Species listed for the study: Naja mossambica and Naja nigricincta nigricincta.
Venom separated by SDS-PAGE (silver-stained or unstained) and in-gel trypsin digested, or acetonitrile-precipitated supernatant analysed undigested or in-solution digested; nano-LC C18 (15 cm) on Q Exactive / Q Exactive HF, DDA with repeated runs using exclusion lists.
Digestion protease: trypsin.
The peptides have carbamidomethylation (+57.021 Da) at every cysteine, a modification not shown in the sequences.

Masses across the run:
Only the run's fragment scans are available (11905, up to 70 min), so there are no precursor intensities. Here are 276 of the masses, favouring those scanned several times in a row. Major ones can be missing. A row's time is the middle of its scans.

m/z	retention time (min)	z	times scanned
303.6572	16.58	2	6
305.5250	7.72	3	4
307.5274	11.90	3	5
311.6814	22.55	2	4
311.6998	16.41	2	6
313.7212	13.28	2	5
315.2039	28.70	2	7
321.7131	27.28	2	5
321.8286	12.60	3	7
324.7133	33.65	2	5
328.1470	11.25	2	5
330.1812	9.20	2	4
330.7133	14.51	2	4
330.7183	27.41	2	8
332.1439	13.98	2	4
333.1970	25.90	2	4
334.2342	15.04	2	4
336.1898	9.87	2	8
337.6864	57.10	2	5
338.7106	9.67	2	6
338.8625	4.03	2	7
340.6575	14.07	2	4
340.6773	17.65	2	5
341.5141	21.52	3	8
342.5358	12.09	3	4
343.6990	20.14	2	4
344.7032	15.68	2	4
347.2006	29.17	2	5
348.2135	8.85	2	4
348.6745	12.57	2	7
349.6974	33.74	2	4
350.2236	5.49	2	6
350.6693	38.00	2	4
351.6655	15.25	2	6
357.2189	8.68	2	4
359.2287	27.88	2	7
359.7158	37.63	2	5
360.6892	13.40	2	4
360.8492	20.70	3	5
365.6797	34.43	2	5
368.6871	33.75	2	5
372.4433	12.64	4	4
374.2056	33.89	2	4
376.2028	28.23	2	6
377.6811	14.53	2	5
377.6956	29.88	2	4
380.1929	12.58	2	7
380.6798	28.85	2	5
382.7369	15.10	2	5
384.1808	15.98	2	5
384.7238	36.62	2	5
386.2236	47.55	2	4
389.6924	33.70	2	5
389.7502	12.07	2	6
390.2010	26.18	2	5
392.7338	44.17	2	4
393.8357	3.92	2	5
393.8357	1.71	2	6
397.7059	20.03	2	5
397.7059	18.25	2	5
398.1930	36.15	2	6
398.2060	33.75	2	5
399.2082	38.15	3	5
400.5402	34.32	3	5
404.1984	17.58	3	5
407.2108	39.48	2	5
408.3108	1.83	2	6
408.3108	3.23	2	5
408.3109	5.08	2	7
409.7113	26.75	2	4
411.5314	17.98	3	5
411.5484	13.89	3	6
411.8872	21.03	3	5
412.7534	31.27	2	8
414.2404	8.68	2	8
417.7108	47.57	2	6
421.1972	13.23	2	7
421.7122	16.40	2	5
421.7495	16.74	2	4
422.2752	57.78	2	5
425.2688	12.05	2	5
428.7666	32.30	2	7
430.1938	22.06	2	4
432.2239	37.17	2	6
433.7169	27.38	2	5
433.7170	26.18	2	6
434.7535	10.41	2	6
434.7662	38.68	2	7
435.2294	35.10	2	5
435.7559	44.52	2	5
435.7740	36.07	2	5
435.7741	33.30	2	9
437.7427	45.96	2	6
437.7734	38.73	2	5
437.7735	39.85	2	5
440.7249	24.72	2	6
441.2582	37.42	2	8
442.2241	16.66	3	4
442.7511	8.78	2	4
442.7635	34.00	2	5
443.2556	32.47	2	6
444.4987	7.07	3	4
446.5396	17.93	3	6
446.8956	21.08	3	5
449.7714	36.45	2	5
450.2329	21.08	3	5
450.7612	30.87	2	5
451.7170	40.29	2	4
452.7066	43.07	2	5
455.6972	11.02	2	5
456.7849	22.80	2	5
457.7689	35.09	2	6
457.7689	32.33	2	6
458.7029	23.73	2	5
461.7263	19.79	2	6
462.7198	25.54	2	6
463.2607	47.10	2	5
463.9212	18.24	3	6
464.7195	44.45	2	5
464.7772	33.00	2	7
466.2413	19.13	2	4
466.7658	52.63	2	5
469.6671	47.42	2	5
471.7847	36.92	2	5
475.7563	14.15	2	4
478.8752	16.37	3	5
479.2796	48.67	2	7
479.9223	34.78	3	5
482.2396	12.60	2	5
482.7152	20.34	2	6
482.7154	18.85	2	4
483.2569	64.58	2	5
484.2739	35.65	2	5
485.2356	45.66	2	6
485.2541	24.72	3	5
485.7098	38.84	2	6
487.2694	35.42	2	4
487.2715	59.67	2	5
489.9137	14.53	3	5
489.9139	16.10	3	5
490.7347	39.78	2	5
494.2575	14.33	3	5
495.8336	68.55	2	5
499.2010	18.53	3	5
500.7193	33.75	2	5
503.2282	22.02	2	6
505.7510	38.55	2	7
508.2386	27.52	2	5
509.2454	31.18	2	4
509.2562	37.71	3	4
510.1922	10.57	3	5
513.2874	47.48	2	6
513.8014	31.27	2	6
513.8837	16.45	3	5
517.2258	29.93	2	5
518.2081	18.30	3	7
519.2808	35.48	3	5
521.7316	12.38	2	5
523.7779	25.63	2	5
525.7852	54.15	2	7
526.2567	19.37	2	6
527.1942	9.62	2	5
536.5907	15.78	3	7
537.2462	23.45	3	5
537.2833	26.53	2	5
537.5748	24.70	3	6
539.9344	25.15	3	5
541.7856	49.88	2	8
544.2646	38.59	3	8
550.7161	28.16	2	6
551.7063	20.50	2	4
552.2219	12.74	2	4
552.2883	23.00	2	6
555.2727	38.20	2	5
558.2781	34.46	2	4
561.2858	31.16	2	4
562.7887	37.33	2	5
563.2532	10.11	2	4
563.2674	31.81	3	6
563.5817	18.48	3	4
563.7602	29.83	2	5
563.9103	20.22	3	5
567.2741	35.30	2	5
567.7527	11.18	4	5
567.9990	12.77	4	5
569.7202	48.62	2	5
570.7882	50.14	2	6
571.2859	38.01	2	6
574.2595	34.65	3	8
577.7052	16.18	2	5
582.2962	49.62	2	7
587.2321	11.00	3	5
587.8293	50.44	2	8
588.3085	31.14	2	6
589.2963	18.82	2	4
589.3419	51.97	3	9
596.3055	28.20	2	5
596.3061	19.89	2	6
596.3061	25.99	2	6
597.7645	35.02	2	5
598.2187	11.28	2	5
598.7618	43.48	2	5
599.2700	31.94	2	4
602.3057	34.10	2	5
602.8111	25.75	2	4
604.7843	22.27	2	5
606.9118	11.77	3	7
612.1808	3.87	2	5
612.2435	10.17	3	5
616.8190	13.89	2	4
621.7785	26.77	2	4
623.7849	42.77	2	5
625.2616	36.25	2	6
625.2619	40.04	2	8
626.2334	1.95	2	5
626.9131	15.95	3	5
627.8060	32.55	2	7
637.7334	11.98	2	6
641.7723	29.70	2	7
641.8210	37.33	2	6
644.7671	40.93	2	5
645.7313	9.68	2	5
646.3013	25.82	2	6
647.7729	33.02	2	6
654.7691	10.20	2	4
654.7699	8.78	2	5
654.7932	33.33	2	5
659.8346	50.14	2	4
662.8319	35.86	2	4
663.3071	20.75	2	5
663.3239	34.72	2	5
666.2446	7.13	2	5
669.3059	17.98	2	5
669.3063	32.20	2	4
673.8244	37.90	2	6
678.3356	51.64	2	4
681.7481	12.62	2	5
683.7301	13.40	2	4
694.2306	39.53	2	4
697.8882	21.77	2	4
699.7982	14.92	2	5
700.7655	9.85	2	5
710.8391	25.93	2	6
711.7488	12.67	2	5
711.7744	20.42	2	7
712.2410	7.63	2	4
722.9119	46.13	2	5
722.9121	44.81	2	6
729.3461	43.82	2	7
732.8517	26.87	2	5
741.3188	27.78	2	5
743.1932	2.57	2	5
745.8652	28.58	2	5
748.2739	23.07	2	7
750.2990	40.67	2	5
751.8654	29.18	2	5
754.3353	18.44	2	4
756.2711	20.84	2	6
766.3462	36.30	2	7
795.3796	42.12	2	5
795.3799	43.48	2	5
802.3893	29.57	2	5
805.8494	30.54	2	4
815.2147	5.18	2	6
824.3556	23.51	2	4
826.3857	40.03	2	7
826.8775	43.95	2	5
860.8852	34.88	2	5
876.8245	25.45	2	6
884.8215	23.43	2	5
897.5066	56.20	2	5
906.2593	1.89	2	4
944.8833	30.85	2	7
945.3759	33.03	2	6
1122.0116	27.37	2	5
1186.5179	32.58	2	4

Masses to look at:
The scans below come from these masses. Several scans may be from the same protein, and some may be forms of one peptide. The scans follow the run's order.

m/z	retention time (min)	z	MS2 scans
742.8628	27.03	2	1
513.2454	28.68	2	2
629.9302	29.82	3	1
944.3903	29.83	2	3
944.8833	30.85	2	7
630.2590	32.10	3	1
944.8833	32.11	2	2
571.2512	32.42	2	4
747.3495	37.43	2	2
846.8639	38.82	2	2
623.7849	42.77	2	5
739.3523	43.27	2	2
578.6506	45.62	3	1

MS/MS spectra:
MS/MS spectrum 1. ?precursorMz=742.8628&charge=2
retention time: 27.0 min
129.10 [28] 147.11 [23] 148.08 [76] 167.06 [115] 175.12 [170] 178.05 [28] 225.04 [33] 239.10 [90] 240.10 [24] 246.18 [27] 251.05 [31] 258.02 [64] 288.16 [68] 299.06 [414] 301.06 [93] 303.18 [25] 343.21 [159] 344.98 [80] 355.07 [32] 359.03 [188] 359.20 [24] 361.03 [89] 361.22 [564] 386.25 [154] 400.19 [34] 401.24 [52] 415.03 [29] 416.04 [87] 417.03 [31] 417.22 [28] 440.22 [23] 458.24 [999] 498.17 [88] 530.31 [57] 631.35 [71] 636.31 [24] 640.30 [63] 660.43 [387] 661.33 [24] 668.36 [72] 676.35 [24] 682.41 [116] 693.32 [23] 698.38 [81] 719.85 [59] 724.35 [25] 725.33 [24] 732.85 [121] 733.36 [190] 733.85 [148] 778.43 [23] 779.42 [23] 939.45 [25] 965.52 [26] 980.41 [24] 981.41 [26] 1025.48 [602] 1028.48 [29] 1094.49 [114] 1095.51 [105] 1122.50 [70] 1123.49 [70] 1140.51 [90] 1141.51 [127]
Peaks accounted for: y1+ (175.12), y2+ (303.18), y3+ (417.22), y4+ (530.31), y5+ (631.35), y8+ (1025.48), y9+ (1140.51), b3+ (343.21), b4+ (458.24), y3-NH3+ (400.19), y9-H2O+ (1122.50), y9-NH3+ (1123.49), y10-NH3++ (640.30), b4-H2O+ (440.22), prec-H2O++ (732.85), prec-H2O++ iso1 (733.36), y9+ iso1 (1141.51)
Leading candidate: VSRDSCFTLNQR picked at isotope +2 (confidence 99%)
From: Uncharacterized protein (A0A8C6XJV4, Naja naja)

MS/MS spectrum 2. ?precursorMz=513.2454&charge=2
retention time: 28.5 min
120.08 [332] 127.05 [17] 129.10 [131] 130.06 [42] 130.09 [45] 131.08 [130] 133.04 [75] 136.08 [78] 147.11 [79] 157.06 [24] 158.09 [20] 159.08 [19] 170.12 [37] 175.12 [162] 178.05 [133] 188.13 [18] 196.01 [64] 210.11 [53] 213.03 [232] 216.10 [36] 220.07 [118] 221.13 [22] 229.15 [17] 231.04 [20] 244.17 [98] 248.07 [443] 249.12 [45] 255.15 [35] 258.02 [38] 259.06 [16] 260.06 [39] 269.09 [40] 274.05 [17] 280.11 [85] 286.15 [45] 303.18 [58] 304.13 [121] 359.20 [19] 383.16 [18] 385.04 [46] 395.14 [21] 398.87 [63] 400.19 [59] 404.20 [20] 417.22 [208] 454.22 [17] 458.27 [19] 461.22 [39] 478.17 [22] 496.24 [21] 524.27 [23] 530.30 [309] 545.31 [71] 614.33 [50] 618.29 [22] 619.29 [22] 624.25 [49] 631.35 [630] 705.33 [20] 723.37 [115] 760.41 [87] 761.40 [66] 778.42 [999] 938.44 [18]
Peaks accounted for: y1+ (175.12), y2+ (303.18), y3+ (417.22), y4+ (530.30), y5+ (631.35), y6+ (778.42), y7+ (938.44), b2+ (248.07), b3+ (395.14), y1-NH3+ (158.09), y2-NH3+ (286.15), y3-NH3+ (400.19), y5-NH3+ (614.33), y6-H2O+ (760.41), y7-NH3++ (461.22), b4-H2O+ (478.17), a2+ (220.07), int FT-CO (221.13), int FT (249.12), Imm-F (120.08), Imm-C(cam) (133.04)
Leading candidate: SCFTLNQR (confidence 99%)
From: Uncharacterized protein (A0A8C6XJV4, Naja naja)

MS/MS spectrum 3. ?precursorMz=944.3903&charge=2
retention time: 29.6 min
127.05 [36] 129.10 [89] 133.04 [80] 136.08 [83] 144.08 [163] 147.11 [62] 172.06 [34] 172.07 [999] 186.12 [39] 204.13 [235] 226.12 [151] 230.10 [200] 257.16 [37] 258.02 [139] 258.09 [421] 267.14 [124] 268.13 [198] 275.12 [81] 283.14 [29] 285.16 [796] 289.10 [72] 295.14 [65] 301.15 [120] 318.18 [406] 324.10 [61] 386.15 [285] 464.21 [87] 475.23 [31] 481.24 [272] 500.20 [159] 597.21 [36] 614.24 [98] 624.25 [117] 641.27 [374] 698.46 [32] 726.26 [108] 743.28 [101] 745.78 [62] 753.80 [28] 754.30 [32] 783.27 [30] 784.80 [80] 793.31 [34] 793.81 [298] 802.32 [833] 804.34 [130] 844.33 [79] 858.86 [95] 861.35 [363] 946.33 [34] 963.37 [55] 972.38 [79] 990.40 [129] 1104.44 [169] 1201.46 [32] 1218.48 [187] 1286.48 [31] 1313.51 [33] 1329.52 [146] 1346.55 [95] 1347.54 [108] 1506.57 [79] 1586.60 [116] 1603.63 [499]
Peaks accounted for: y1+ (147.11), y2+ (204.13), y3+ (318.18), y4+ (481.24), y5+ (641.27), y6+ (804.34), y7+ (861.35), y8+ (990.40), y9+ (1104.44), y10+ (1218.48), y11+ (1346.55), y12+ (1506.57), y12++ (753.80), y13+ (1603.63), y13++ (802.32), y14++ (858.86), b2+ (172.07), b3+ (285.16), y1-H2O+ (129.10), y2-H2O+ (186.12), y3-NH3+ (301.15), y4-NH3+ (464.21), y5-NH3+ (624.25), y7-NH3+ (844.33), y10-NH3+ (1201.46), y11-NH3+ (1329.52), y13-NH3+ (1586.60), y13-NH3++ (793.81), b3-H2O+ (267.14), b3-NH3+ (268.13), a2+ (144.08), a3+ (257.16), int PC-CO (230.10), int PC (258.09), int CQ (289.10), int YC (324.10), int PCQ (386.15), int PCQN (500.20), int PCQNN (614.24), int PCQNNQ(deam) (743.28), Imm-C(cam) (133.04), Imm-Y (136.08), y12++ iso1 (754.30), y11+ iso1 (1347.54)
Leading candidate: NGLPCQNNQ(deam)GYCYNGK (confidence 95%); NGLPCQNN(deam)QGYCYNGK (confidence 5%)
From: Uncharacterized protein (A0A8C6XJV4, Naja naja)

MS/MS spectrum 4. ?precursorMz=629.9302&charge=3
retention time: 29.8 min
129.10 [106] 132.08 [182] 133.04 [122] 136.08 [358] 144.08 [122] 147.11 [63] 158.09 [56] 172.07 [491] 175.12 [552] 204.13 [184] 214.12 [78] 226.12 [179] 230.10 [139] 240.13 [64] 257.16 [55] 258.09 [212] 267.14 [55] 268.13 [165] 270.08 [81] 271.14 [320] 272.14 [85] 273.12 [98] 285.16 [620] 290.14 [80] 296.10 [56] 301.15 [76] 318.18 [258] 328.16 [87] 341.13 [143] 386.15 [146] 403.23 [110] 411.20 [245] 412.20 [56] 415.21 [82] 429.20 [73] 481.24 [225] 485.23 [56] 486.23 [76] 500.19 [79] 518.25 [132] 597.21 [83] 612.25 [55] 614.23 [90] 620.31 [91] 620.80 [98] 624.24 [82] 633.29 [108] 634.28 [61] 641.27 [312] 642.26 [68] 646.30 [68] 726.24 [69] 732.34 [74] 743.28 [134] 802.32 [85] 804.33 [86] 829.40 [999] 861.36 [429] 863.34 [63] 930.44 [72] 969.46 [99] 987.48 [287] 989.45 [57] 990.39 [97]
Peaks accounted for: y1+ (147.11), y2+ (204.13), y3+ (318.18), y4+ (481.24), y5+ (641.27), y6+ (804.33), y7+ (861.36), y13++ (802.32), b2+ (172.07), b3+ (285.16), y1-H2O+ (129.10), y3-NH3+ (301.15), b3-H2O+ (267.14), b3-NH3+ (268.13), a2+ (144.08), a3+ (257.16), int PCQ (386.15), int PCQN(deam)NQ (743.28), Imm-C(cam) (133.04), Imm-Y (136.08)
Leading candidate: NGLPCQN(deam)NQGYCYNGK (confidence 35%); NGLPCQNN(deam)QGYCYNGK (confidence 30%); NGLPCQNNQ(deam)GYCYNGK (confidence 20%); NGLPCQ(deam)NNQGYCYNGK (confidence 10%)
From: Uncharacterized protein (A0A8C6XJV4, Naja naja)

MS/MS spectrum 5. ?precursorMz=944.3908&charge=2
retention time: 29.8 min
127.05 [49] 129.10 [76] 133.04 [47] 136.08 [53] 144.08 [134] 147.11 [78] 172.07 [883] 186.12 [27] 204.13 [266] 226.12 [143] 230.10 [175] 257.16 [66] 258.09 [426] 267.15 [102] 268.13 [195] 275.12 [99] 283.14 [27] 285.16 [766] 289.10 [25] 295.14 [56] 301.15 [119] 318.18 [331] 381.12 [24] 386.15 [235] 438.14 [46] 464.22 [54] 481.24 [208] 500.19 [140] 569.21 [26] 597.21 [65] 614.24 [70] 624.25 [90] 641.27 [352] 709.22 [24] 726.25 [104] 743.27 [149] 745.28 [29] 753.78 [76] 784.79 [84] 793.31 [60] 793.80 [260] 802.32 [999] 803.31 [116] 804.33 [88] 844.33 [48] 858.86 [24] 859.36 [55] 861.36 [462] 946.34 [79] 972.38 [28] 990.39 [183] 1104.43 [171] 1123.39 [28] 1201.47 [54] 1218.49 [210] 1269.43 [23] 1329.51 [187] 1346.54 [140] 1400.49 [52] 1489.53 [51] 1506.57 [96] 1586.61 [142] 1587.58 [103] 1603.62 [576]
Same precursor as scan 3 and at about the same time. Shared peaks include scan 3's y9+, y10+, y11+, y12+, y12++, y13+, y13++ and y14++.
Peaks accounted for: y1+ (147.11), y2+ (204.13), y3+ (318.18), y4+ (481.24), y5+ (641.27), y6+ (804.33), y7+ (861.36), y8+ (990.39), y9+ (1104.43), y10+ (1218.49), y11+ (1346.54), y12+ (1506.57), y12++ (753.78), y13+ (1603.62), y13++ (802.32), y14++ (858.86), b2+ (172.07), b3+ (285.16), y1-H2O+ (129.10), y2-H2O+ (186.12), y3-NH3+ (301.15), y4-NH3+ (464.22), y5-NH3+ (624.25), y7-NH3+ (844.33), y11-NH3+ (1329.51), y12-NH3+ (1489.53), y12-NH3++ (745.28), y13-NH3+ (1586.61), y13-NH3++ (793.80), b3-H2O+ (267.15), b3-NH3+ (268.13), a2+ (144.08), a3+ (257.16), int PC-CO (230.10), int PC (258.09), int CQ (289.10), int GYC (381.12), int PCQ (386.15), int CYN (438.14), int PCQN (500.19), int PCQNN (614.24), int PCQNNQ(deam) (743.27), Imm-C(cam) (133.04), Imm-Y (136.08)
Leading candidate: NGLPCQNNQ(deam)GYCYNGK (confidence 95%)
From: Uncharacterized protein (A0A8C6XJV4, Naja naja)

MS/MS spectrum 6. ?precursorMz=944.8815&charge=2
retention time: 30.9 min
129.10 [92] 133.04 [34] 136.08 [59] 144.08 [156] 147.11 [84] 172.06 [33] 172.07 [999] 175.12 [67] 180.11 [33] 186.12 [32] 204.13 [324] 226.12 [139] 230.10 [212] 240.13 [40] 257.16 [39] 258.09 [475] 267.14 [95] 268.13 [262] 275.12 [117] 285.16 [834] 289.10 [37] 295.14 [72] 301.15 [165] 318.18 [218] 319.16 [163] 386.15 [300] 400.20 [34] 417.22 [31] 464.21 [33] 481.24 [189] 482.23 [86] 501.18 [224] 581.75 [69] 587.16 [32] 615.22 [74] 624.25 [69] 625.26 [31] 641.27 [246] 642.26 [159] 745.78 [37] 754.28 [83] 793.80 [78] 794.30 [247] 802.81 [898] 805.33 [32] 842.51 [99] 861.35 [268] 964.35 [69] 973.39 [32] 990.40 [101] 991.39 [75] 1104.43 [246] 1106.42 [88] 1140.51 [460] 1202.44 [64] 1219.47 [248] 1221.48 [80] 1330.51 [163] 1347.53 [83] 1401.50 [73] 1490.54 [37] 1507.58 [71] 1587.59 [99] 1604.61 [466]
Relative to scan 5, the neutral mass is about 0.98 Da heavier. Shared peaks include that scan's y1+, y2+, y3+, y4+, y5+, y7+, y8+ and y9+. Shifted by that mass, divided by the ion's charge: that scan's y10+ to 1219.47, y11+ to 1347.53, y12++ to 754.28, y13+ to 1604.61, y13++ to 802.81.
Peaks accounted for: y1+ (147.11), y2+ (204.13), y3+ (318.18), y4+ (481.24), y5+ (641.27), y7+ (861.35), y8+ (990.40), y9+ (1104.43), y10+ (1219.47), y11+ (1347.53), y12++ (754.28), y13+ (1604.61), y13++ (802.81), b2+ (172.07), b3+ (285.16), y1-H2O+ (129.10), y2-H2O+ (186.12), y3-NH3+ (301.15), y4-NH3+ (464.21), y5-NH3+ (624.25), y10-NH3+ (1202.44), y11-NH3+ (1330.51), y12-NH3+ (1490.54), y12-NH3++ (745.78), y13-NH3+ (1587.59), y13-NH3++ (794.30), b3-H2O+ (267.14), b3-NH3+ (268.13), a2+ (144.08), a3+ (257.16), int PC-CO (230.10), int PC (258.09), int CQ (289.10), int PCQ (386.15), int PCQN(deam) (501.18), int PCQN(deam)N (615.22), Imm-C(cam) (133.04), Imm-Y (136.08)
Leading candidate: NGLPCQN(deam)NQ(deam)GYCYNGK (confidence 90%); NGLPCQNN(deam)Q(deam)GYCYNGK (confidence 5%)
From: Uncharacterized protein (A0A8C6XJV4, Naja naja)

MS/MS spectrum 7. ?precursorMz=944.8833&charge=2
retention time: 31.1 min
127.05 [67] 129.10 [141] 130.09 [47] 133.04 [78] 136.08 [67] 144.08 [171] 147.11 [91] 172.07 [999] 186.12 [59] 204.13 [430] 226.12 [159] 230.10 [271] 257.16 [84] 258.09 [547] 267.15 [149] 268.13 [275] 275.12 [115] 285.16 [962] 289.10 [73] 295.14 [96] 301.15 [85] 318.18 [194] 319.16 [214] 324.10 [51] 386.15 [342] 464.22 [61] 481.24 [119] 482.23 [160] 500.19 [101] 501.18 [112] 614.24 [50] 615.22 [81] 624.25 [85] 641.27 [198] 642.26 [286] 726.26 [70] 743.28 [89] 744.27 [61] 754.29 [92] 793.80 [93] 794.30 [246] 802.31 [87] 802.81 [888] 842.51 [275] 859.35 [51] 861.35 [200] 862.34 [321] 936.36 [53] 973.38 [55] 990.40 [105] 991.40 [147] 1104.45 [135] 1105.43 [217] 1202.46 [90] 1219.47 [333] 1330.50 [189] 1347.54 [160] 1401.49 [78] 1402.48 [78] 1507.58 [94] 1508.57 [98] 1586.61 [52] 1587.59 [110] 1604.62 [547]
Peaks accounted for: y1+ (147.11), y2+ (204.13), y3+ (319.16), y4+ (482.23), y5+ (642.26), y7+ (862.34), y8+ (990.40), y9+ (1105.43), y10+ (1219.47), y11+ (1347.54), y12+ (1507.58), y12++ (754.29), y13+ (1604.62), y13++ (802.81), y14++ (859.35), b2+ (172.07), b3+ (285.16), y1-H2O+ (129.10), y1-NH3+ (130.09), y2-H2O+ (186.12), y3-H2O+ (301.15), y4-H2O+ (464.22), y8-NH3+ (973.38), y10-NH3+ (1202.46), y11-NH3+ (1330.50), y13-NH3+ (1587.59), y13-NH3++ (794.30), b3-H2O+ (267.15), b3-NH3+ (268.13), a2+ (144.08), a3+ (257.16), prec-NH3++ (936.36), int PC-CO (230.10), int PC (258.09), int CQ (289.10), int YC (324.10), int PCQ (386.15), int PCQN (500.19), int PCQNN(deam)Q (743.28), Imm-C(cam) (133.04), Imm-Y (136.08), y12+ iso1 (1508.57)
Leading candidate: NGLPCQNN(deam)QGYCYN(deam)GK (confidence 50%); NGLPCQN(deam)NQGYCYN(deam)GK (confidence 35%); NGLPCQNNQ(deam)GYCYN(deam)GK (confidence 15%)
From: Uncharacterized protein (A0A8C6XJV4, Naja naja)

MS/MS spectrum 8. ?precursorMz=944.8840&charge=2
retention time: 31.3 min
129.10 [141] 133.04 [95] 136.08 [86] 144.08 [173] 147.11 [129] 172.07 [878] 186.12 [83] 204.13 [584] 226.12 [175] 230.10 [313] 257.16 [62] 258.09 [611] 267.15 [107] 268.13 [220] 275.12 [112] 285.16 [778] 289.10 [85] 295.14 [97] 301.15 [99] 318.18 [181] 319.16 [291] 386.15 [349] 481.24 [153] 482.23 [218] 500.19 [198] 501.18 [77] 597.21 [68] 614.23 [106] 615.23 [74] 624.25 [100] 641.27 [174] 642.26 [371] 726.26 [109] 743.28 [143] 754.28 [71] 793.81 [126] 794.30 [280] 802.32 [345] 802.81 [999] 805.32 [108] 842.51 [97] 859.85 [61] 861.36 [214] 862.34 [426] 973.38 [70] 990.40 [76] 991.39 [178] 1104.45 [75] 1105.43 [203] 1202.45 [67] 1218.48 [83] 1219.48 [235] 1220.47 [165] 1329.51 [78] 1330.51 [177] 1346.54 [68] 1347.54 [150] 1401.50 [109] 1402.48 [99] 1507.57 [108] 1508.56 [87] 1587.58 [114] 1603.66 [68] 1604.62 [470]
Same precursor as scan 6 and at about the same time. A modification may sit on another residue here, which would move the fragments between the two sites. Recurring here: scan 6's y1+, y2+, y8+, y10+, y11+, y12++, y13+ and y13++.
Peaks accounted for: y1+ (147.11), y2+ (204.13), y3+ (319.16), y4+ (482.23), y5+ (642.26), y6+ (805.32), y7+ (862.34), y8+ (990.40), y9+ (1105.43), y10+ (1219.48), y11+ (1347.54), y12+ (1507.57), y12++ (754.28), y13+ (1604.62), y13++ (802.81), b2+ (172.07), b3+ (285.16), y1-H2O+ (129.10), y2-H2O+ (186.12), y3-H2O+ (301.15), y8-NH3+ (973.38), y10-NH3+ (1202.45), y11-NH3+ (1330.51), y13-NH3+ (1587.58), y13-NH3++ (794.30), b3-H2O+ (267.15), b3-NH3+ (268.13), a2+ (144.08), a3+ (257.16), int PC-CO (230.10), int PC (258.09), int CQ (289.10), int PCQ (386.15), int PCQN (500.19), int PCQNN(deam)Q (743.28), Imm-C(cam) (133.04), Imm-Y (136.08)
Leading candidate: NGLPCQNN(deam)QGYCYN(deam)GK (confidence 50%); NGLPCQNNQ(deam)GYCYN(deam)GK (confidence 25%); NGLPCQN(deam)NQGYCYN(deam)GK (confidence 20%)
From: Uncharacterized protein (A0A8C6XJV4, Naja naja)

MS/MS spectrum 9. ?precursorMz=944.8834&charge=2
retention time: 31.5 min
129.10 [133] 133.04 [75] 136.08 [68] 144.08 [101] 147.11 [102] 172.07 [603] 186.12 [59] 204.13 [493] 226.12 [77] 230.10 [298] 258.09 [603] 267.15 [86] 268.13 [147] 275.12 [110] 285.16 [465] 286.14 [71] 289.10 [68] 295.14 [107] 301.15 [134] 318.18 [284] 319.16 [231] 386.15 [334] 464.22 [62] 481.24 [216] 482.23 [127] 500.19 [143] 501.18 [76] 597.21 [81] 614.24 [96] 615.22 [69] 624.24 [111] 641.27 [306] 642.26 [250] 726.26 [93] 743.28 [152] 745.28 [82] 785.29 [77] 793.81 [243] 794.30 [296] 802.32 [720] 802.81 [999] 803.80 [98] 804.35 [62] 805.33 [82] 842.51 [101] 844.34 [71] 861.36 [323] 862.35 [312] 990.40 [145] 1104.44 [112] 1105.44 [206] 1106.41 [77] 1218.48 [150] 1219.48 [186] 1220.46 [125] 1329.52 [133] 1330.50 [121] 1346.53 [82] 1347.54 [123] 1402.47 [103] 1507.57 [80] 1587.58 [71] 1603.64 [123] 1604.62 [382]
Peaks accounted for: y1+ (147.11), y2+ (204.13), y3+ (319.16), y4+ (482.23), y5+ (642.26), y6+ (805.33), y7+ (862.35), y8+ (990.40), y9+ (1104.44), y10+ (1219.48), y11+ (1347.54), y12+ (1507.57), y13+ (1604.62), y13++ (802.81), b2+ (172.07), b3+ (285.16), y1-H2O+ (129.10), y2-H2O+ (186.12), y3-H2O+ (301.15), y11-NH3+ (1330.50), y13-NH3+ (1587.58), y13-NH3++ (794.30), b3-H2O+ (267.15), b3-NH3+ (268.13), a2+ (144.08), int PC-CO (230.10), int PC (258.09), int CQ (289.10), int PCQ (386.15), int PCQN(deam) (501.18), int PCQN(deam)N (615.22), int PCQN(deam)NQ (743.28), Imm-C(cam) (133.04), Imm-Y (136.08)
Leading candidate: NGLPCQN(deam)NQGYCYN(deam)GK (confidence 30%); NGLPCQN(deam)NQ(deam)GYCYNGK (confidence 20%); NGLPCQNN(deam)QGYCYN(deam)GK (confidence 20%); NGLPCQNN(deam)Q(deam)GYCYNGK (confidence 15%)
From: Uncharacterized protein (A0A8C6XJV4, Naja naja)

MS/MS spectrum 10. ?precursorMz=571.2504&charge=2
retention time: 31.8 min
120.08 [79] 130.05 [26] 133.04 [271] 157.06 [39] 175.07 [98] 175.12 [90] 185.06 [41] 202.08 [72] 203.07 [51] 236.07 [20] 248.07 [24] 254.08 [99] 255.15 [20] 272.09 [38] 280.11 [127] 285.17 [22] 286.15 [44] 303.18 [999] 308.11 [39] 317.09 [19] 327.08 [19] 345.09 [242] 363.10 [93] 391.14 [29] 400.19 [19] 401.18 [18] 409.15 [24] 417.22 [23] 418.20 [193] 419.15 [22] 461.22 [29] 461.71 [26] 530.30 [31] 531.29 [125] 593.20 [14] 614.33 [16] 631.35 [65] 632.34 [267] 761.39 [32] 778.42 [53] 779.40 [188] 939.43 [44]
Peaks accounted for: y1+ (175.12), y2+ (303.18), y3+ (418.20), y4+ (531.29), y5+ (632.34), y6+ (779.40), y7+ (939.43), b2+ (203.07), b3+ (363.10), y2-H2O+ (285.17), y2-NH3+ (286.15), y3-H2O+ (400.19), y3-NH3+ (401.18), y5-H2O+ (614.33), y6-H2O+ (761.39), y7-NH3++ (461.71), b2-H2O+ (185.06), b3-H2O+ (345.09), b5-H2O+ (593.20), a2+ (175.07), int SC (248.07), int CF-CO (280.11), int CF (308.11), int CFT-H2O (391.14), int CFT (409.15), Imm-F (120.08), Imm-C(cam) (133.04)
Leading candidate: DSCFTLN(deam)QR (confidence 99%)
From: Uncharacterized protein (A0A8C6XJV4, Naja naja)

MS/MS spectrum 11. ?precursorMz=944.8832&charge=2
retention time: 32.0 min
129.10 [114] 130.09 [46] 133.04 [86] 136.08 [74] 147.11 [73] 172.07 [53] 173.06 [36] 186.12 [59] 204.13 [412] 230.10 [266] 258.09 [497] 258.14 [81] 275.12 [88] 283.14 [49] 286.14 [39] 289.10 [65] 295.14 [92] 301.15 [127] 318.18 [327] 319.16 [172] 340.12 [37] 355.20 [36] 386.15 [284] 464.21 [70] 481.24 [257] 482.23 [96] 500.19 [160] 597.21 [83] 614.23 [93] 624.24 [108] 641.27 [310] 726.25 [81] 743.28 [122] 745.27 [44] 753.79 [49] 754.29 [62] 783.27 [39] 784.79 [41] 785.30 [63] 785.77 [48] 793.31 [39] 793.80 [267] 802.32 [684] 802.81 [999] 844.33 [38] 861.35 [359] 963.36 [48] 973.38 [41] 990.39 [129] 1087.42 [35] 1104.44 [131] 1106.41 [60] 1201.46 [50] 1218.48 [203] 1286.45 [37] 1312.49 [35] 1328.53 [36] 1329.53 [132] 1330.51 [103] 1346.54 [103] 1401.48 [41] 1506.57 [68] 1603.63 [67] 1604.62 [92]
The same precursor as scan 6. A modification may sit on another residue here, which would move the fragments between the two sites. The peaks in common include scan 6's y1+, y2+, y3+, y4+, y5+, y7+, y8+ and y9+.
Peaks accounted for: y1+ (147.11), y2+ (204.13), y3+ (318.18), y4+ (481.24), y5+ (641.27), y7+ (861.35), y8+ (990.39), y9+ (1104.44), y10+ (1218.48), y11+ (1346.54), y12+ (1506.57), y12++ (753.79), y13+ (1603.63), y13++ (802.32), b2+ (173.06), b3+ (286.14), y1-H2O+ (129.10), y1-NH3+ (130.09), y2-H2O+ (186.12), y3-NH3+ (301.15), y4-NH3+ (464.21), y5-NH3+ (624.24), y7-NH3+ (844.33), y9-NH3+ (1087.42), y10-NH3+ (1201.46), y11-NH3+ (1329.53), y12-NH3++ (745.27), y13-NH3++ (793.80), a3+ (258.14), int NG (172.07), int PC-CO (230.10), int PC (258.09), int CQ (289.10), int PCQ (386.15), int PCQN (500.19), int PCQNN (614.23), int PCQNNQ(deam) (743.28), Imm-C(cam) (133.04), Imm-Y (136.08), y12++ iso1 (754.29), y13++ iso1 (802.81)
Leading candidate: N(deam)GLPCQNNQ(deam)GYCYNGK (confidence 95%)
From: Uncharacterized protein (A0A8C6XJV4, Naja naja)

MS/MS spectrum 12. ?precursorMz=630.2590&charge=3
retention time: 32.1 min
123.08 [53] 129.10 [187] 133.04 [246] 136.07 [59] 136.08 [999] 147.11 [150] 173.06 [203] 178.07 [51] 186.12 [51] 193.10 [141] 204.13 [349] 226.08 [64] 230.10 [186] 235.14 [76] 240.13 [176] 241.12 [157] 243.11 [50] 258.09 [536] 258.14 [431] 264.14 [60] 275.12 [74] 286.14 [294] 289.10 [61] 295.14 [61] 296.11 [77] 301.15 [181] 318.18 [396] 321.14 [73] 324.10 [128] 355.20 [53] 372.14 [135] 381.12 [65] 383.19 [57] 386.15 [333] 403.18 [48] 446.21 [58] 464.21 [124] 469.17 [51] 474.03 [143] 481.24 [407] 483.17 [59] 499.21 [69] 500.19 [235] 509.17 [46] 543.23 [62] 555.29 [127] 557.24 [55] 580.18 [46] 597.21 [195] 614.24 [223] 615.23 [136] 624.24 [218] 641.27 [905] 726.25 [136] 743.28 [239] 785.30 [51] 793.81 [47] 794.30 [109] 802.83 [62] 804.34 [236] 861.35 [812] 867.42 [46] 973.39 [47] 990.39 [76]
Peaks accounted for: y1+ (147.11), y2+ (204.13), y3+ (318.18), y4+ (481.24), y5+ (641.27), y5++ (321.14), y6+ (804.34), y7+ (861.35), y8+ (990.39), b2+ (173.06), b3+ (286.14), b4+ (383.19), y1-H2O+ (129.10), y2-H2O+ (186.12), y3-NH3+ (301.15), y4-NH3+ (464.21), y13-NH3++ (793.81), a3+ (258.14), a4+ (355.20), int PC-CO (230.10), int QN (243.11), int PC (258.09), int CQ (289.10), int YC-CO (296.11), int YC (324.10), int GYC (381.12), int PCQ (386.15), int PCQN (500.19), int PCQNNQ(deam) (743.28), Imm-C(cam) (133.04), Imm-Y (136.08)
Leading candidate: N(deam)GLPCQNNQ(deam)GYCYNGK (confidence 35%); N(deam)GLPCQN(deam)NQGYCYNGK (confidence 30%); N(deam)GLPCQNN(deam)QGYCYNGK (confidence 25%); N(deam)GLPCQ(deam)NNQGYCYNGK (confidence 10%)
From: Uncharacterized protein (A0A8C6XJV4, Naja naja)

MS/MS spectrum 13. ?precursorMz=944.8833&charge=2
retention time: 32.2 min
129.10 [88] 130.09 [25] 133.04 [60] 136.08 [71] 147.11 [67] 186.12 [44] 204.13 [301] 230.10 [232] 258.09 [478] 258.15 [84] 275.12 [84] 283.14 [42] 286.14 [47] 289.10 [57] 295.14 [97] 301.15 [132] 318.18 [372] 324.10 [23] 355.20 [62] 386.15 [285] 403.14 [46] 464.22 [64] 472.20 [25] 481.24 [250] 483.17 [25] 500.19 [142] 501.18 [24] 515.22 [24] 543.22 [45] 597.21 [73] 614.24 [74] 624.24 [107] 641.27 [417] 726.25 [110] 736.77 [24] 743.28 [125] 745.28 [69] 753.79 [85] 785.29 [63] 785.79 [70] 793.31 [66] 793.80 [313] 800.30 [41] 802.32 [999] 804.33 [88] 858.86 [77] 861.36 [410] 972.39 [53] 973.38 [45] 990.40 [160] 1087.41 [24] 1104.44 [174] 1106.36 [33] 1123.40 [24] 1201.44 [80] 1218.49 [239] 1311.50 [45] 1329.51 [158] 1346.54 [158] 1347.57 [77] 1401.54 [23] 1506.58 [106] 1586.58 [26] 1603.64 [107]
Same precursor as scan 11 and at about the same time. Recurring here: that scan's y7+, y8+, y9+, y10+, y11+, y12+, y12++ and y13++.
Peaks accounted for: y1+ (147.11), y2+ (204.13), y3+ (318.18), y4+ (481.24), y5+ (641.27), y6+ (804.33), y7+ (861.36), y8+ (990.40), y9+ (1104.44), y10+ (1218.49), y11+ (1346.54), y12+ (1506.58), y12++ (753.79), y13++ (802.32), y14++ (858.86), b3+ (286.14), b5+ (543.22), y1-H2O+ (129.10), y1-NH3+ (130.09), y2-H2O+ (186.12), y3-NH3+ (301.15), y4-NH3+ (464.22), y5-NH3+ (624.24), y9-NH3+ (1087.41), y11-NH3+ (1329.51), y12-NH3++ (745.28), y13-NH3++ (793.80), a3+ (258.15), a5+ (515.22), int PC-CO (230.10), int PC (258.09), int CQ (289.10), int YC (324.10), int PCQ (386.15), int CQN (403.14), int PCQN (500.19), int PCQNN (614.24), int PCQNNQ(deam) (743.28), Imm-C(cam) (133.04), Imm-Y (136.08)
Leading candidate: N(deam)GLPCQNNQ(deam)GYCYNGK (confidence 95%)
From: Uncharacterized protein (A0A8C6XJV4, Naja naja)

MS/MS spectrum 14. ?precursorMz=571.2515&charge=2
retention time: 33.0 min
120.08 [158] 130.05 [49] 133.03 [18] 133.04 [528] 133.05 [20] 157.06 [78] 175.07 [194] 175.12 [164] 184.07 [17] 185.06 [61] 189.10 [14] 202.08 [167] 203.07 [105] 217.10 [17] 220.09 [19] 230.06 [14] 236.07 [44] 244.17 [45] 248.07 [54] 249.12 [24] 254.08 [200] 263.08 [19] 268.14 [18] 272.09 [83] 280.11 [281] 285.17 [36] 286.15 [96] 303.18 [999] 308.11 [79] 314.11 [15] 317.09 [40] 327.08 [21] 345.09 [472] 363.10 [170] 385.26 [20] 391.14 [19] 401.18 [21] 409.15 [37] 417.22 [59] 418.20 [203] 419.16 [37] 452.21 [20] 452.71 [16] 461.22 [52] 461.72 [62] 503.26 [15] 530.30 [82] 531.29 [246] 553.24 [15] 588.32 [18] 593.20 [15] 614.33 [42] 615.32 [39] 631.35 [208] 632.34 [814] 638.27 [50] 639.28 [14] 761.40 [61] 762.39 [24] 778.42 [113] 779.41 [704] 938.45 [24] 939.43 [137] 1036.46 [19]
The same precursor as scan 10. Shared peaks include that scan's b3+, y1+, y2+, y3+, y4+, y5+, y6+ and y7+.
Peaks accounted for: y1+ (175.12), y2+ (303.18), y3+ (418.20), y4+ (531.29), y5+ (632.34), y6+ (779.41), y7+ (939.43), b2+ (203.07), b3+ (363.10), y2-H2O+ (285.17), y2-NH3+ (286.15), y3-NH3+ (401.18), y5-H2O+ (614.33), y6-H2O+ (761.40), y7-H2O++ (461.22), b2-H2O+ (185.06), b3-H2O+ (345.09), b5-H2O+ (593.20), a2+ (175.07), int SC-H2O (230.06), int SC (248.07), int FT (249.12), int CF-CO (280.11), int CF (308.11), int CFT-H2O (391.14), int CFT (409.15), Imm-F (120.08), Imm-C(cam) (133.04)
Leading candidate: DSCFTLN(deam)QR (confidence 99%)
From: Uncharacterized protein (A0A8C6XJV4, Naja naja)

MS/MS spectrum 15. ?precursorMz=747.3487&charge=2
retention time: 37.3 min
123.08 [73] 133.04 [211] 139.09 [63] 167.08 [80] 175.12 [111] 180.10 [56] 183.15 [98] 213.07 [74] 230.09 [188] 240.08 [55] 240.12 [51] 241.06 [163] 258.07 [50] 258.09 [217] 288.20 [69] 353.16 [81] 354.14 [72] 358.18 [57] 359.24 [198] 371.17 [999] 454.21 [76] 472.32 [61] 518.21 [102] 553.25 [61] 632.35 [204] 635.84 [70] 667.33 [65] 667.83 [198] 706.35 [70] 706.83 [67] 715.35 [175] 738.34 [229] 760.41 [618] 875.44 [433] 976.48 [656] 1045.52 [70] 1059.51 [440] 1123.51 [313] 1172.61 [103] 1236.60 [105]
Peaks accounted for: y1+ (175.12), y2+ (288.20), y3+ (359.24), y4+ (472.32), y5+ (632.35), y6+ (760.41), y7+ (875.44), y8+ (976.48), y9+ (1123.51), y10+ (1236.60), y11++ (667.33), b2+ (258.09), b3+ (371.17), b4+ (518.21), y9-H2O++ (553.25), b2-H2O+ (240.08), b3-H2O+ (353.16), a1+ (133.04), a2+ (230.09), prec-CH4SO++ (715.35), prec-H2O++ (738.34), int PIM(ox) (358.18)
Leading candidate: CPIM(ox)TN(deam)QCIALR (confidence 98%)
From: Uncharacterized protein (A0A8C6XJV4, Naja naja)

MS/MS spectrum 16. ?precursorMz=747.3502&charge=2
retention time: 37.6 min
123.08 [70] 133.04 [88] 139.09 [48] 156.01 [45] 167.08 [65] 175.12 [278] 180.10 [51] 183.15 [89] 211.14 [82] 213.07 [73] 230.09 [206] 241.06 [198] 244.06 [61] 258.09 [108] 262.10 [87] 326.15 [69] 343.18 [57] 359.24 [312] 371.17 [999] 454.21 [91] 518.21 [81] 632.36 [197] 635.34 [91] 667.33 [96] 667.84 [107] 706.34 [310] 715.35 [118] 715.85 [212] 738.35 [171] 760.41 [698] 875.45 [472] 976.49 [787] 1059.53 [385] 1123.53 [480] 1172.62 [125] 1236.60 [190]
Same precursor as scan 15 and at about the same time. The peaks in common include that scan's y3+, y5+, y6+, y7+, y8+, y9+, y10+ and y11++.
Peaks accounted for: y1+ (175.12), y3+ (359.24), y5+ (632.36), y6+ (760.41), y7+ (875.45), y8+ (976.49), y9+ (1123.53), y10+ (1236.60), y11++ (667.33), b2+ (258.09), b3+ (371.17), b4+ (518.21), y9-CH4SO+ (1059.53), y11-CH4SO++ (635.34), b4-CH4SO+ (454.21), a1+ (133.04), a2+ (230.09), a3+ (343.18), prec-CH4SO++ (715.35), prec-H2O++ (738.35), int PI-CO (183.15), int PI (211.14)
Leading candidate: CPIM(ox)TN(deam)QCIALR (confidence 98%)
From: Uncharacterized protein (A0A8C6XJV4, Naja naja)

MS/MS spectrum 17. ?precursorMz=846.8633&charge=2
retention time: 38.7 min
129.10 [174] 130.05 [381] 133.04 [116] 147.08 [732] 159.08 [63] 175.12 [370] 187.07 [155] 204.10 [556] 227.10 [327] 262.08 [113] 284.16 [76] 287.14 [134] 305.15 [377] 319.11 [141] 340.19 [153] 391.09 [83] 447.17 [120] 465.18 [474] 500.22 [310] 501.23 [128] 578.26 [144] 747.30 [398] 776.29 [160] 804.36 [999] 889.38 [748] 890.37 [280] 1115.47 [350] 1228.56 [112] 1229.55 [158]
Peaks accounted for: y1+ (147.08), y2+ (204.10), y3+ (305.15), y4+ (465.18), y5+ (578.26), y7+ (804.36), b5+ (501.23), b7+ (776.29), b8+ (889.38), b10+ (1115.47), b11+ (1228.56), y1-NH3+ (130.05), y2-NH3+ (187.07), y3-H2O+ (287.14), y4-H2O+ (447.17), int TG (159.08), int PE (227.10), int CT (262.08), int CTG (319.11), int LPE (340.19), int DDC (391.09), int PELC (500.22), Imm-C(cam) (133.04)
Leading candidate: AAKDDCDLPELCTGQ (confidence 99%)
From: Uncharacterized protein (A0A8C6XJV4, Naja naja)

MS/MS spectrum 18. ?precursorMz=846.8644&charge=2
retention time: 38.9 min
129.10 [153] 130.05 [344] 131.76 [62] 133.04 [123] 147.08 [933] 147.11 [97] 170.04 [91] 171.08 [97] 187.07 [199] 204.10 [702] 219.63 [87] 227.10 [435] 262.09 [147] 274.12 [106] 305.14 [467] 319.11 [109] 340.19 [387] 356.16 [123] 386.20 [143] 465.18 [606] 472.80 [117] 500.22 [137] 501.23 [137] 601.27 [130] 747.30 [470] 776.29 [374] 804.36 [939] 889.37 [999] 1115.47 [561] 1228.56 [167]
The same precursor as scan 17 and at about the same time. Recurring here: scan 17's b8+, b10+, b11+, y1+, y2+, y3+, y4+ and y7+.
Peaks accounted for: y1+ (147.08), y2+ (204.10), y3+ (305.14), y4+ (465.18), y7+ (804.36), b4+ (386.20), b5+ (501.23), b7+ (776.29), b8+ (889.37), b10+ (1115.47), b11+ (1228.56), y1-NH3+ (130.05), y2-NH3+ (187.07), int PE (227.10), int CT (262.09), int LC (274.12), int CTG (319.11), int LPE (340.19), int PELC (500.22), int PELCT (601.27), Imm-C(cam) (133.04)
Leading candidate: AAKDDCDLPELCTGQ (confidence 99%)
From: Uncharacterized protein (A0A8C6XJV4, Naja naja)

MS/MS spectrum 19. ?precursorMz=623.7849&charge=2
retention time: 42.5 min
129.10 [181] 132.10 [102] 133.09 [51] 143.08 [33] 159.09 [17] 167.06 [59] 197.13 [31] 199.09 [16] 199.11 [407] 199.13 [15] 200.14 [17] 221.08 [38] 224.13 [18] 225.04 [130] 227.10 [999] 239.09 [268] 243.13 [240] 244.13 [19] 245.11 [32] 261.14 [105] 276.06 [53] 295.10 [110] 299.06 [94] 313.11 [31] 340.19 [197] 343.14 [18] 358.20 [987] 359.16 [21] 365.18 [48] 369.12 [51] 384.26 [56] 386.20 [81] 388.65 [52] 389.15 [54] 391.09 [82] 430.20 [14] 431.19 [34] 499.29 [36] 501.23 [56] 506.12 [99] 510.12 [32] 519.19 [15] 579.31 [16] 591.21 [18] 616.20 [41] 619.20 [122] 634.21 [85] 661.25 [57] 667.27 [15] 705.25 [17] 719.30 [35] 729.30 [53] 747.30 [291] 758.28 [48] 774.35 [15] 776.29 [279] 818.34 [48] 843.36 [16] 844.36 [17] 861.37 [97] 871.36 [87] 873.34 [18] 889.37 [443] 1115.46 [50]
Relative to scan 17, this peptide measures about 446.16 Da lighter. Recurring here: scan 17's b5+, b7+, b8+ and b10+. Moved by the same mass: scan 17's y5+ to 132.10 (y1+ here), y7+ to 358.20 (y3+ here).
Peaks accounted for: y1+ (132.10), y2+ (261.14), y3+ (358.20), b2+ (143.08), b4+ (386.20), b5+ (501.23), b6+ (661.25), b7+ (776.29), b7++ (388.65), b8+ (889.37), b10+ (1115.46), y2-H2O+ (243.13), y3-H2O+ (340.19), y7-H2O+ (843.36), b7-H2O+ (758.28), b8-H2O+ (871.36), a8+ (861.37), int PE-CO (199.11), int AK (200.14), int PE (227.10), int DC (276.06), int KDD (359.16), int CDL (389.15), int DDC (391.09), int AKDD (430.20), int DDCD (506.12)
Leading candidate: AAKDDCDLPEL (confidence 99%)
From: Uncharacterized protein (A0A8C6XJV4, Naja naja)

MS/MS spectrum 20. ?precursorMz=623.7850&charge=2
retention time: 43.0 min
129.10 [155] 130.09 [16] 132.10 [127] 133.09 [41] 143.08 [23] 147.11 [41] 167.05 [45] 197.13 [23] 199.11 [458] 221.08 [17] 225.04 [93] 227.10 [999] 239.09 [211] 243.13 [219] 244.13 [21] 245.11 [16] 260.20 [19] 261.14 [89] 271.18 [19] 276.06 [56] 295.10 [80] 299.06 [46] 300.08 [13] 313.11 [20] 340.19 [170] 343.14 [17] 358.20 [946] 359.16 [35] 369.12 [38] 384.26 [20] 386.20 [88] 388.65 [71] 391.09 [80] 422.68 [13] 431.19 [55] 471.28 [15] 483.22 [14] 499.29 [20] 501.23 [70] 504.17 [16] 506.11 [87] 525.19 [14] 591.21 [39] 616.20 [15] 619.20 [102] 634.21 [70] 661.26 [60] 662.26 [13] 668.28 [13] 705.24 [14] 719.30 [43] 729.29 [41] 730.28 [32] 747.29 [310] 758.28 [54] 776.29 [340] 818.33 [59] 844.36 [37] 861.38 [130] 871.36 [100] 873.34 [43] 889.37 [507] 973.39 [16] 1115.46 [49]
Same precursor as scan 19 and at about the same time. Shared peaks include scan 19's b6+, b7+, b7++, b8+, b10+, y1+, y2+ and y3+.
Peaks accounted for: y1+ (132.10), y2+ (261.14), y3+ (358.20), y4+ (471.28), b2+ (143.08), b3+ (271.18), b4+ (386.20), b5+ (501.23), b6+ (661.26), b7+ (776.29), b7++ (388.65), b8+ (889.37), b10+ (1115.46), y2-H2O+ (243.13), y3-H2O+ (340.19), b5-H2O+ (483.22), b7-H2O+ (758.28), b8-H2O+ (871.36), a8+ (861.38), int PE-CO (199.11), int PE (227.10), int DC (276.06), int KDD (359.16), int DDC (391.09), int DCDL (504.17), int DDCD (506.11)
Leading candidate: AAKDDCDLPEL (confidence 99%)
From: Uncharacterized protein (A0A8C6XJV4, Naja naja)

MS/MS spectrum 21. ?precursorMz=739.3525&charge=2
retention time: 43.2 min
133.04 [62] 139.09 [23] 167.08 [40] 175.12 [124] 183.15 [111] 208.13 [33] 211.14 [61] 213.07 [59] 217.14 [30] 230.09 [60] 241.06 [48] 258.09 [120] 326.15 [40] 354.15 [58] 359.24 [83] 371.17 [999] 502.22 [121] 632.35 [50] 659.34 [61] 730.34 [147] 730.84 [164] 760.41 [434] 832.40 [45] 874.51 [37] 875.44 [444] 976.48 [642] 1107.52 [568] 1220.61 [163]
Relative to scan 15, this peptide measures about 15.99 Da lighter. Recurring here: that scan's b2+, b3+, y1+, y3+, y5+, y6+, y7+ and y8+. Shifted by that mass, divided by the ion's charge: scan 15's b4+ to 502.22, y9+ to 1107.52, y10+ to 1220.61, y11++ to 659.34.
Peaks accounted for: y1+ (175.12), y3+ (359.24), y5+ (632.35), y6+ (760.41), y7+ (875.44), y8+ (976.48), y9+ (1107.52), y10+ (1220.61), y11++ (659.34), b2+ (258.09), b3+ (371.17), b4+ (502.22), a1+ (133.04), a2+ (230.09), prec-H2O++ (730.34), int PI-CO (183.15), int PI (211.14), prec-H2O++ iso1 (730.84)
Leading candidate: CPIMTN(deam)QCIALR (confidence 98%)
From: Uncharacterized protein (A0A8C6XJV4, Naja naja)

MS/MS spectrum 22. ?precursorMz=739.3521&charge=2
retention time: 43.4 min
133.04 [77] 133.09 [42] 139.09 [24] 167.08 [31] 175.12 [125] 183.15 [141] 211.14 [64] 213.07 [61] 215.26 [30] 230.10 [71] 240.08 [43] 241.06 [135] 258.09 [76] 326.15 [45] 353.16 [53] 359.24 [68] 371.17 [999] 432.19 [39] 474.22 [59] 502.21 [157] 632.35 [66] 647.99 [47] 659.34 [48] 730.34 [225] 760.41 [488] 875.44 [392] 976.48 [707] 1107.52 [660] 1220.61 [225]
Same precursor as scan 21 and at about the same time. The peaks in common include that scan's y3+, y5+, y6+, y7+, y8+, y9+, y10+ and y11++.
Peaks accounted for: y1+ (175.12), y3+ (359.24), y5+ (632.35), y6+ (760.41), y7+ (875.44), y8+ (976.48), y9+ (1107.52), y10+ (1220.61), y11++ (659.34), b2+ (258.09), b3+ (371.17), b4+ (502.21), b2-H2O+ (240.08), b3-H2O+ (353.16), a1+ (133.04), a2+ (230.10), a4+ (474.22), prec-H2O++ (730.34), int PI-CO (183.15), int PI (211.14)
Leading candidate: CPIMTN(deam)QCIALR (confidence 98%)
From: Uncharacterized protein (A0A8C6XJV4, Naja naja)

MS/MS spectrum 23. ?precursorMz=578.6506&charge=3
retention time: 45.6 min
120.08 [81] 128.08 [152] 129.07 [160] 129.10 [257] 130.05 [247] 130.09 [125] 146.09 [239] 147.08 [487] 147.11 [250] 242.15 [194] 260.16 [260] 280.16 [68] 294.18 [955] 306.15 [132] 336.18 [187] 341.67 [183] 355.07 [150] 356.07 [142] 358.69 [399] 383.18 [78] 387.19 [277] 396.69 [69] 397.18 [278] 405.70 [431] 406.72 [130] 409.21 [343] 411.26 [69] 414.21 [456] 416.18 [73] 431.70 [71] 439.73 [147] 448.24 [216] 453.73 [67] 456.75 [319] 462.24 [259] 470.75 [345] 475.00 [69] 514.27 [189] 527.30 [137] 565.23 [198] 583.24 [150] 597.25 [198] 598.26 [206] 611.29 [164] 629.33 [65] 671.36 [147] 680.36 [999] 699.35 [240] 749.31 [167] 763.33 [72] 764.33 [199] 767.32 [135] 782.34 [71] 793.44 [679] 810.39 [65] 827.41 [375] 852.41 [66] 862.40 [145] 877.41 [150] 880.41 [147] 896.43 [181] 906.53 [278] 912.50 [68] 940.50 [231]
Peaks accounted for: y1+ (147.11), y2+ (294.18), y3+ (409.21), y6+ (680.36), y7+ (793.44), y8+ (906.53), b4+ (514.27), b6+ (699.35), b7+ (827.41), b7++ (414.21), b8+ (940.50), b8++ (470.75), b9++ (527.30), y1-H2O+ (129.10), y1-NH3+ (130.09), b5-NH3+ (611.29), b5-NH3++ (306.15), b6-NH3++ (341.67), b7-NH3+ (810.39), b7-NH3++ (405.70), b8-NH3++ (462.24), a6+ (671.36), a8+ (912.50), int QL (242.15), int TGID (387.19), Imm-F (120.08)
Leading candidate: KRNDNAQLLTGIDFK picked at isotope +1 (confidence 99%)
From: Uncharacterized protein (A0A8C6XJV4, Naja naja)

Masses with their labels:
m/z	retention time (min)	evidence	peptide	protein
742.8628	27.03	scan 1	VSRDSCFTLNQR picked at isotope +2	Uncharacterized protein (A0A8C6XJV4)
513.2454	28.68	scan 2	SCFTLNQR	Uncharacterized protein (A0A8C6XJV4)
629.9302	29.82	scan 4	NGLPCQN(deam)NQGYCYNGK (uncertain)	Uncharacterized protein (A0A8C6XJV4)
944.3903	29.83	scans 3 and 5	NGLPCQNNQ(deam)GYCYNGK	Uncharacterized protein (A0A8C6XJV4)
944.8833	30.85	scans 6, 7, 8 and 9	NGLPCQN(deam)NQ(deam)GYCYNGK (site uncertain)	Uncharacterized protein (A0A8C6XJV4)
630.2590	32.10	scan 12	N(deam)GLPCQNNQ(deam)GYCYNGK (site uncertain)	Uncharacterized protein (A0A8C6XJV4)
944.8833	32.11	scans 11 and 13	N(deam)GLPCQNNQ(deam)GYCYNGK	Uncharacterized protein (A0A8C6XJV4)
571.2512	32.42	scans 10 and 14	DSCFTLN(deam)QR	Uncharacterized protein (A0A8C6XJV4)
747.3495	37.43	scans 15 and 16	CPIM(ox)TN(deam)QCIALR	Uncharacterized protein (A0A8C6XJV4)
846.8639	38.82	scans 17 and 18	AAKDDCDLPELCTGQ	Uncharacterized protein (A0A8C6XJV4)
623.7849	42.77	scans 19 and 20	AAKDDCDLPEL	Uncharacterized protein (A0A8C6XJV4)
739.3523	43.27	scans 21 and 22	CPIMTN(deam)QCIALR	Uncharacterized protein (A0A8C6XJV4)
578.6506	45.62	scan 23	KRNDNAQLLTGIDFK picked at isotope +1	Uncharacterized protein (A0A8C6XJV4)

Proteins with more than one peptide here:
- Scans 1, 2, 3, 4, 5, 6, 7, 8, 9, 10, 11, 12, 13, 14, 15, 16, 17, 18, 19, 20, 21, 22 and 23: 8 peptides of Uncharacterized protein (A0A8C6XJV4, Naja naja). These scans cover residues 289-303, 469-483, 495-522 and 528-539 of its 614 residues.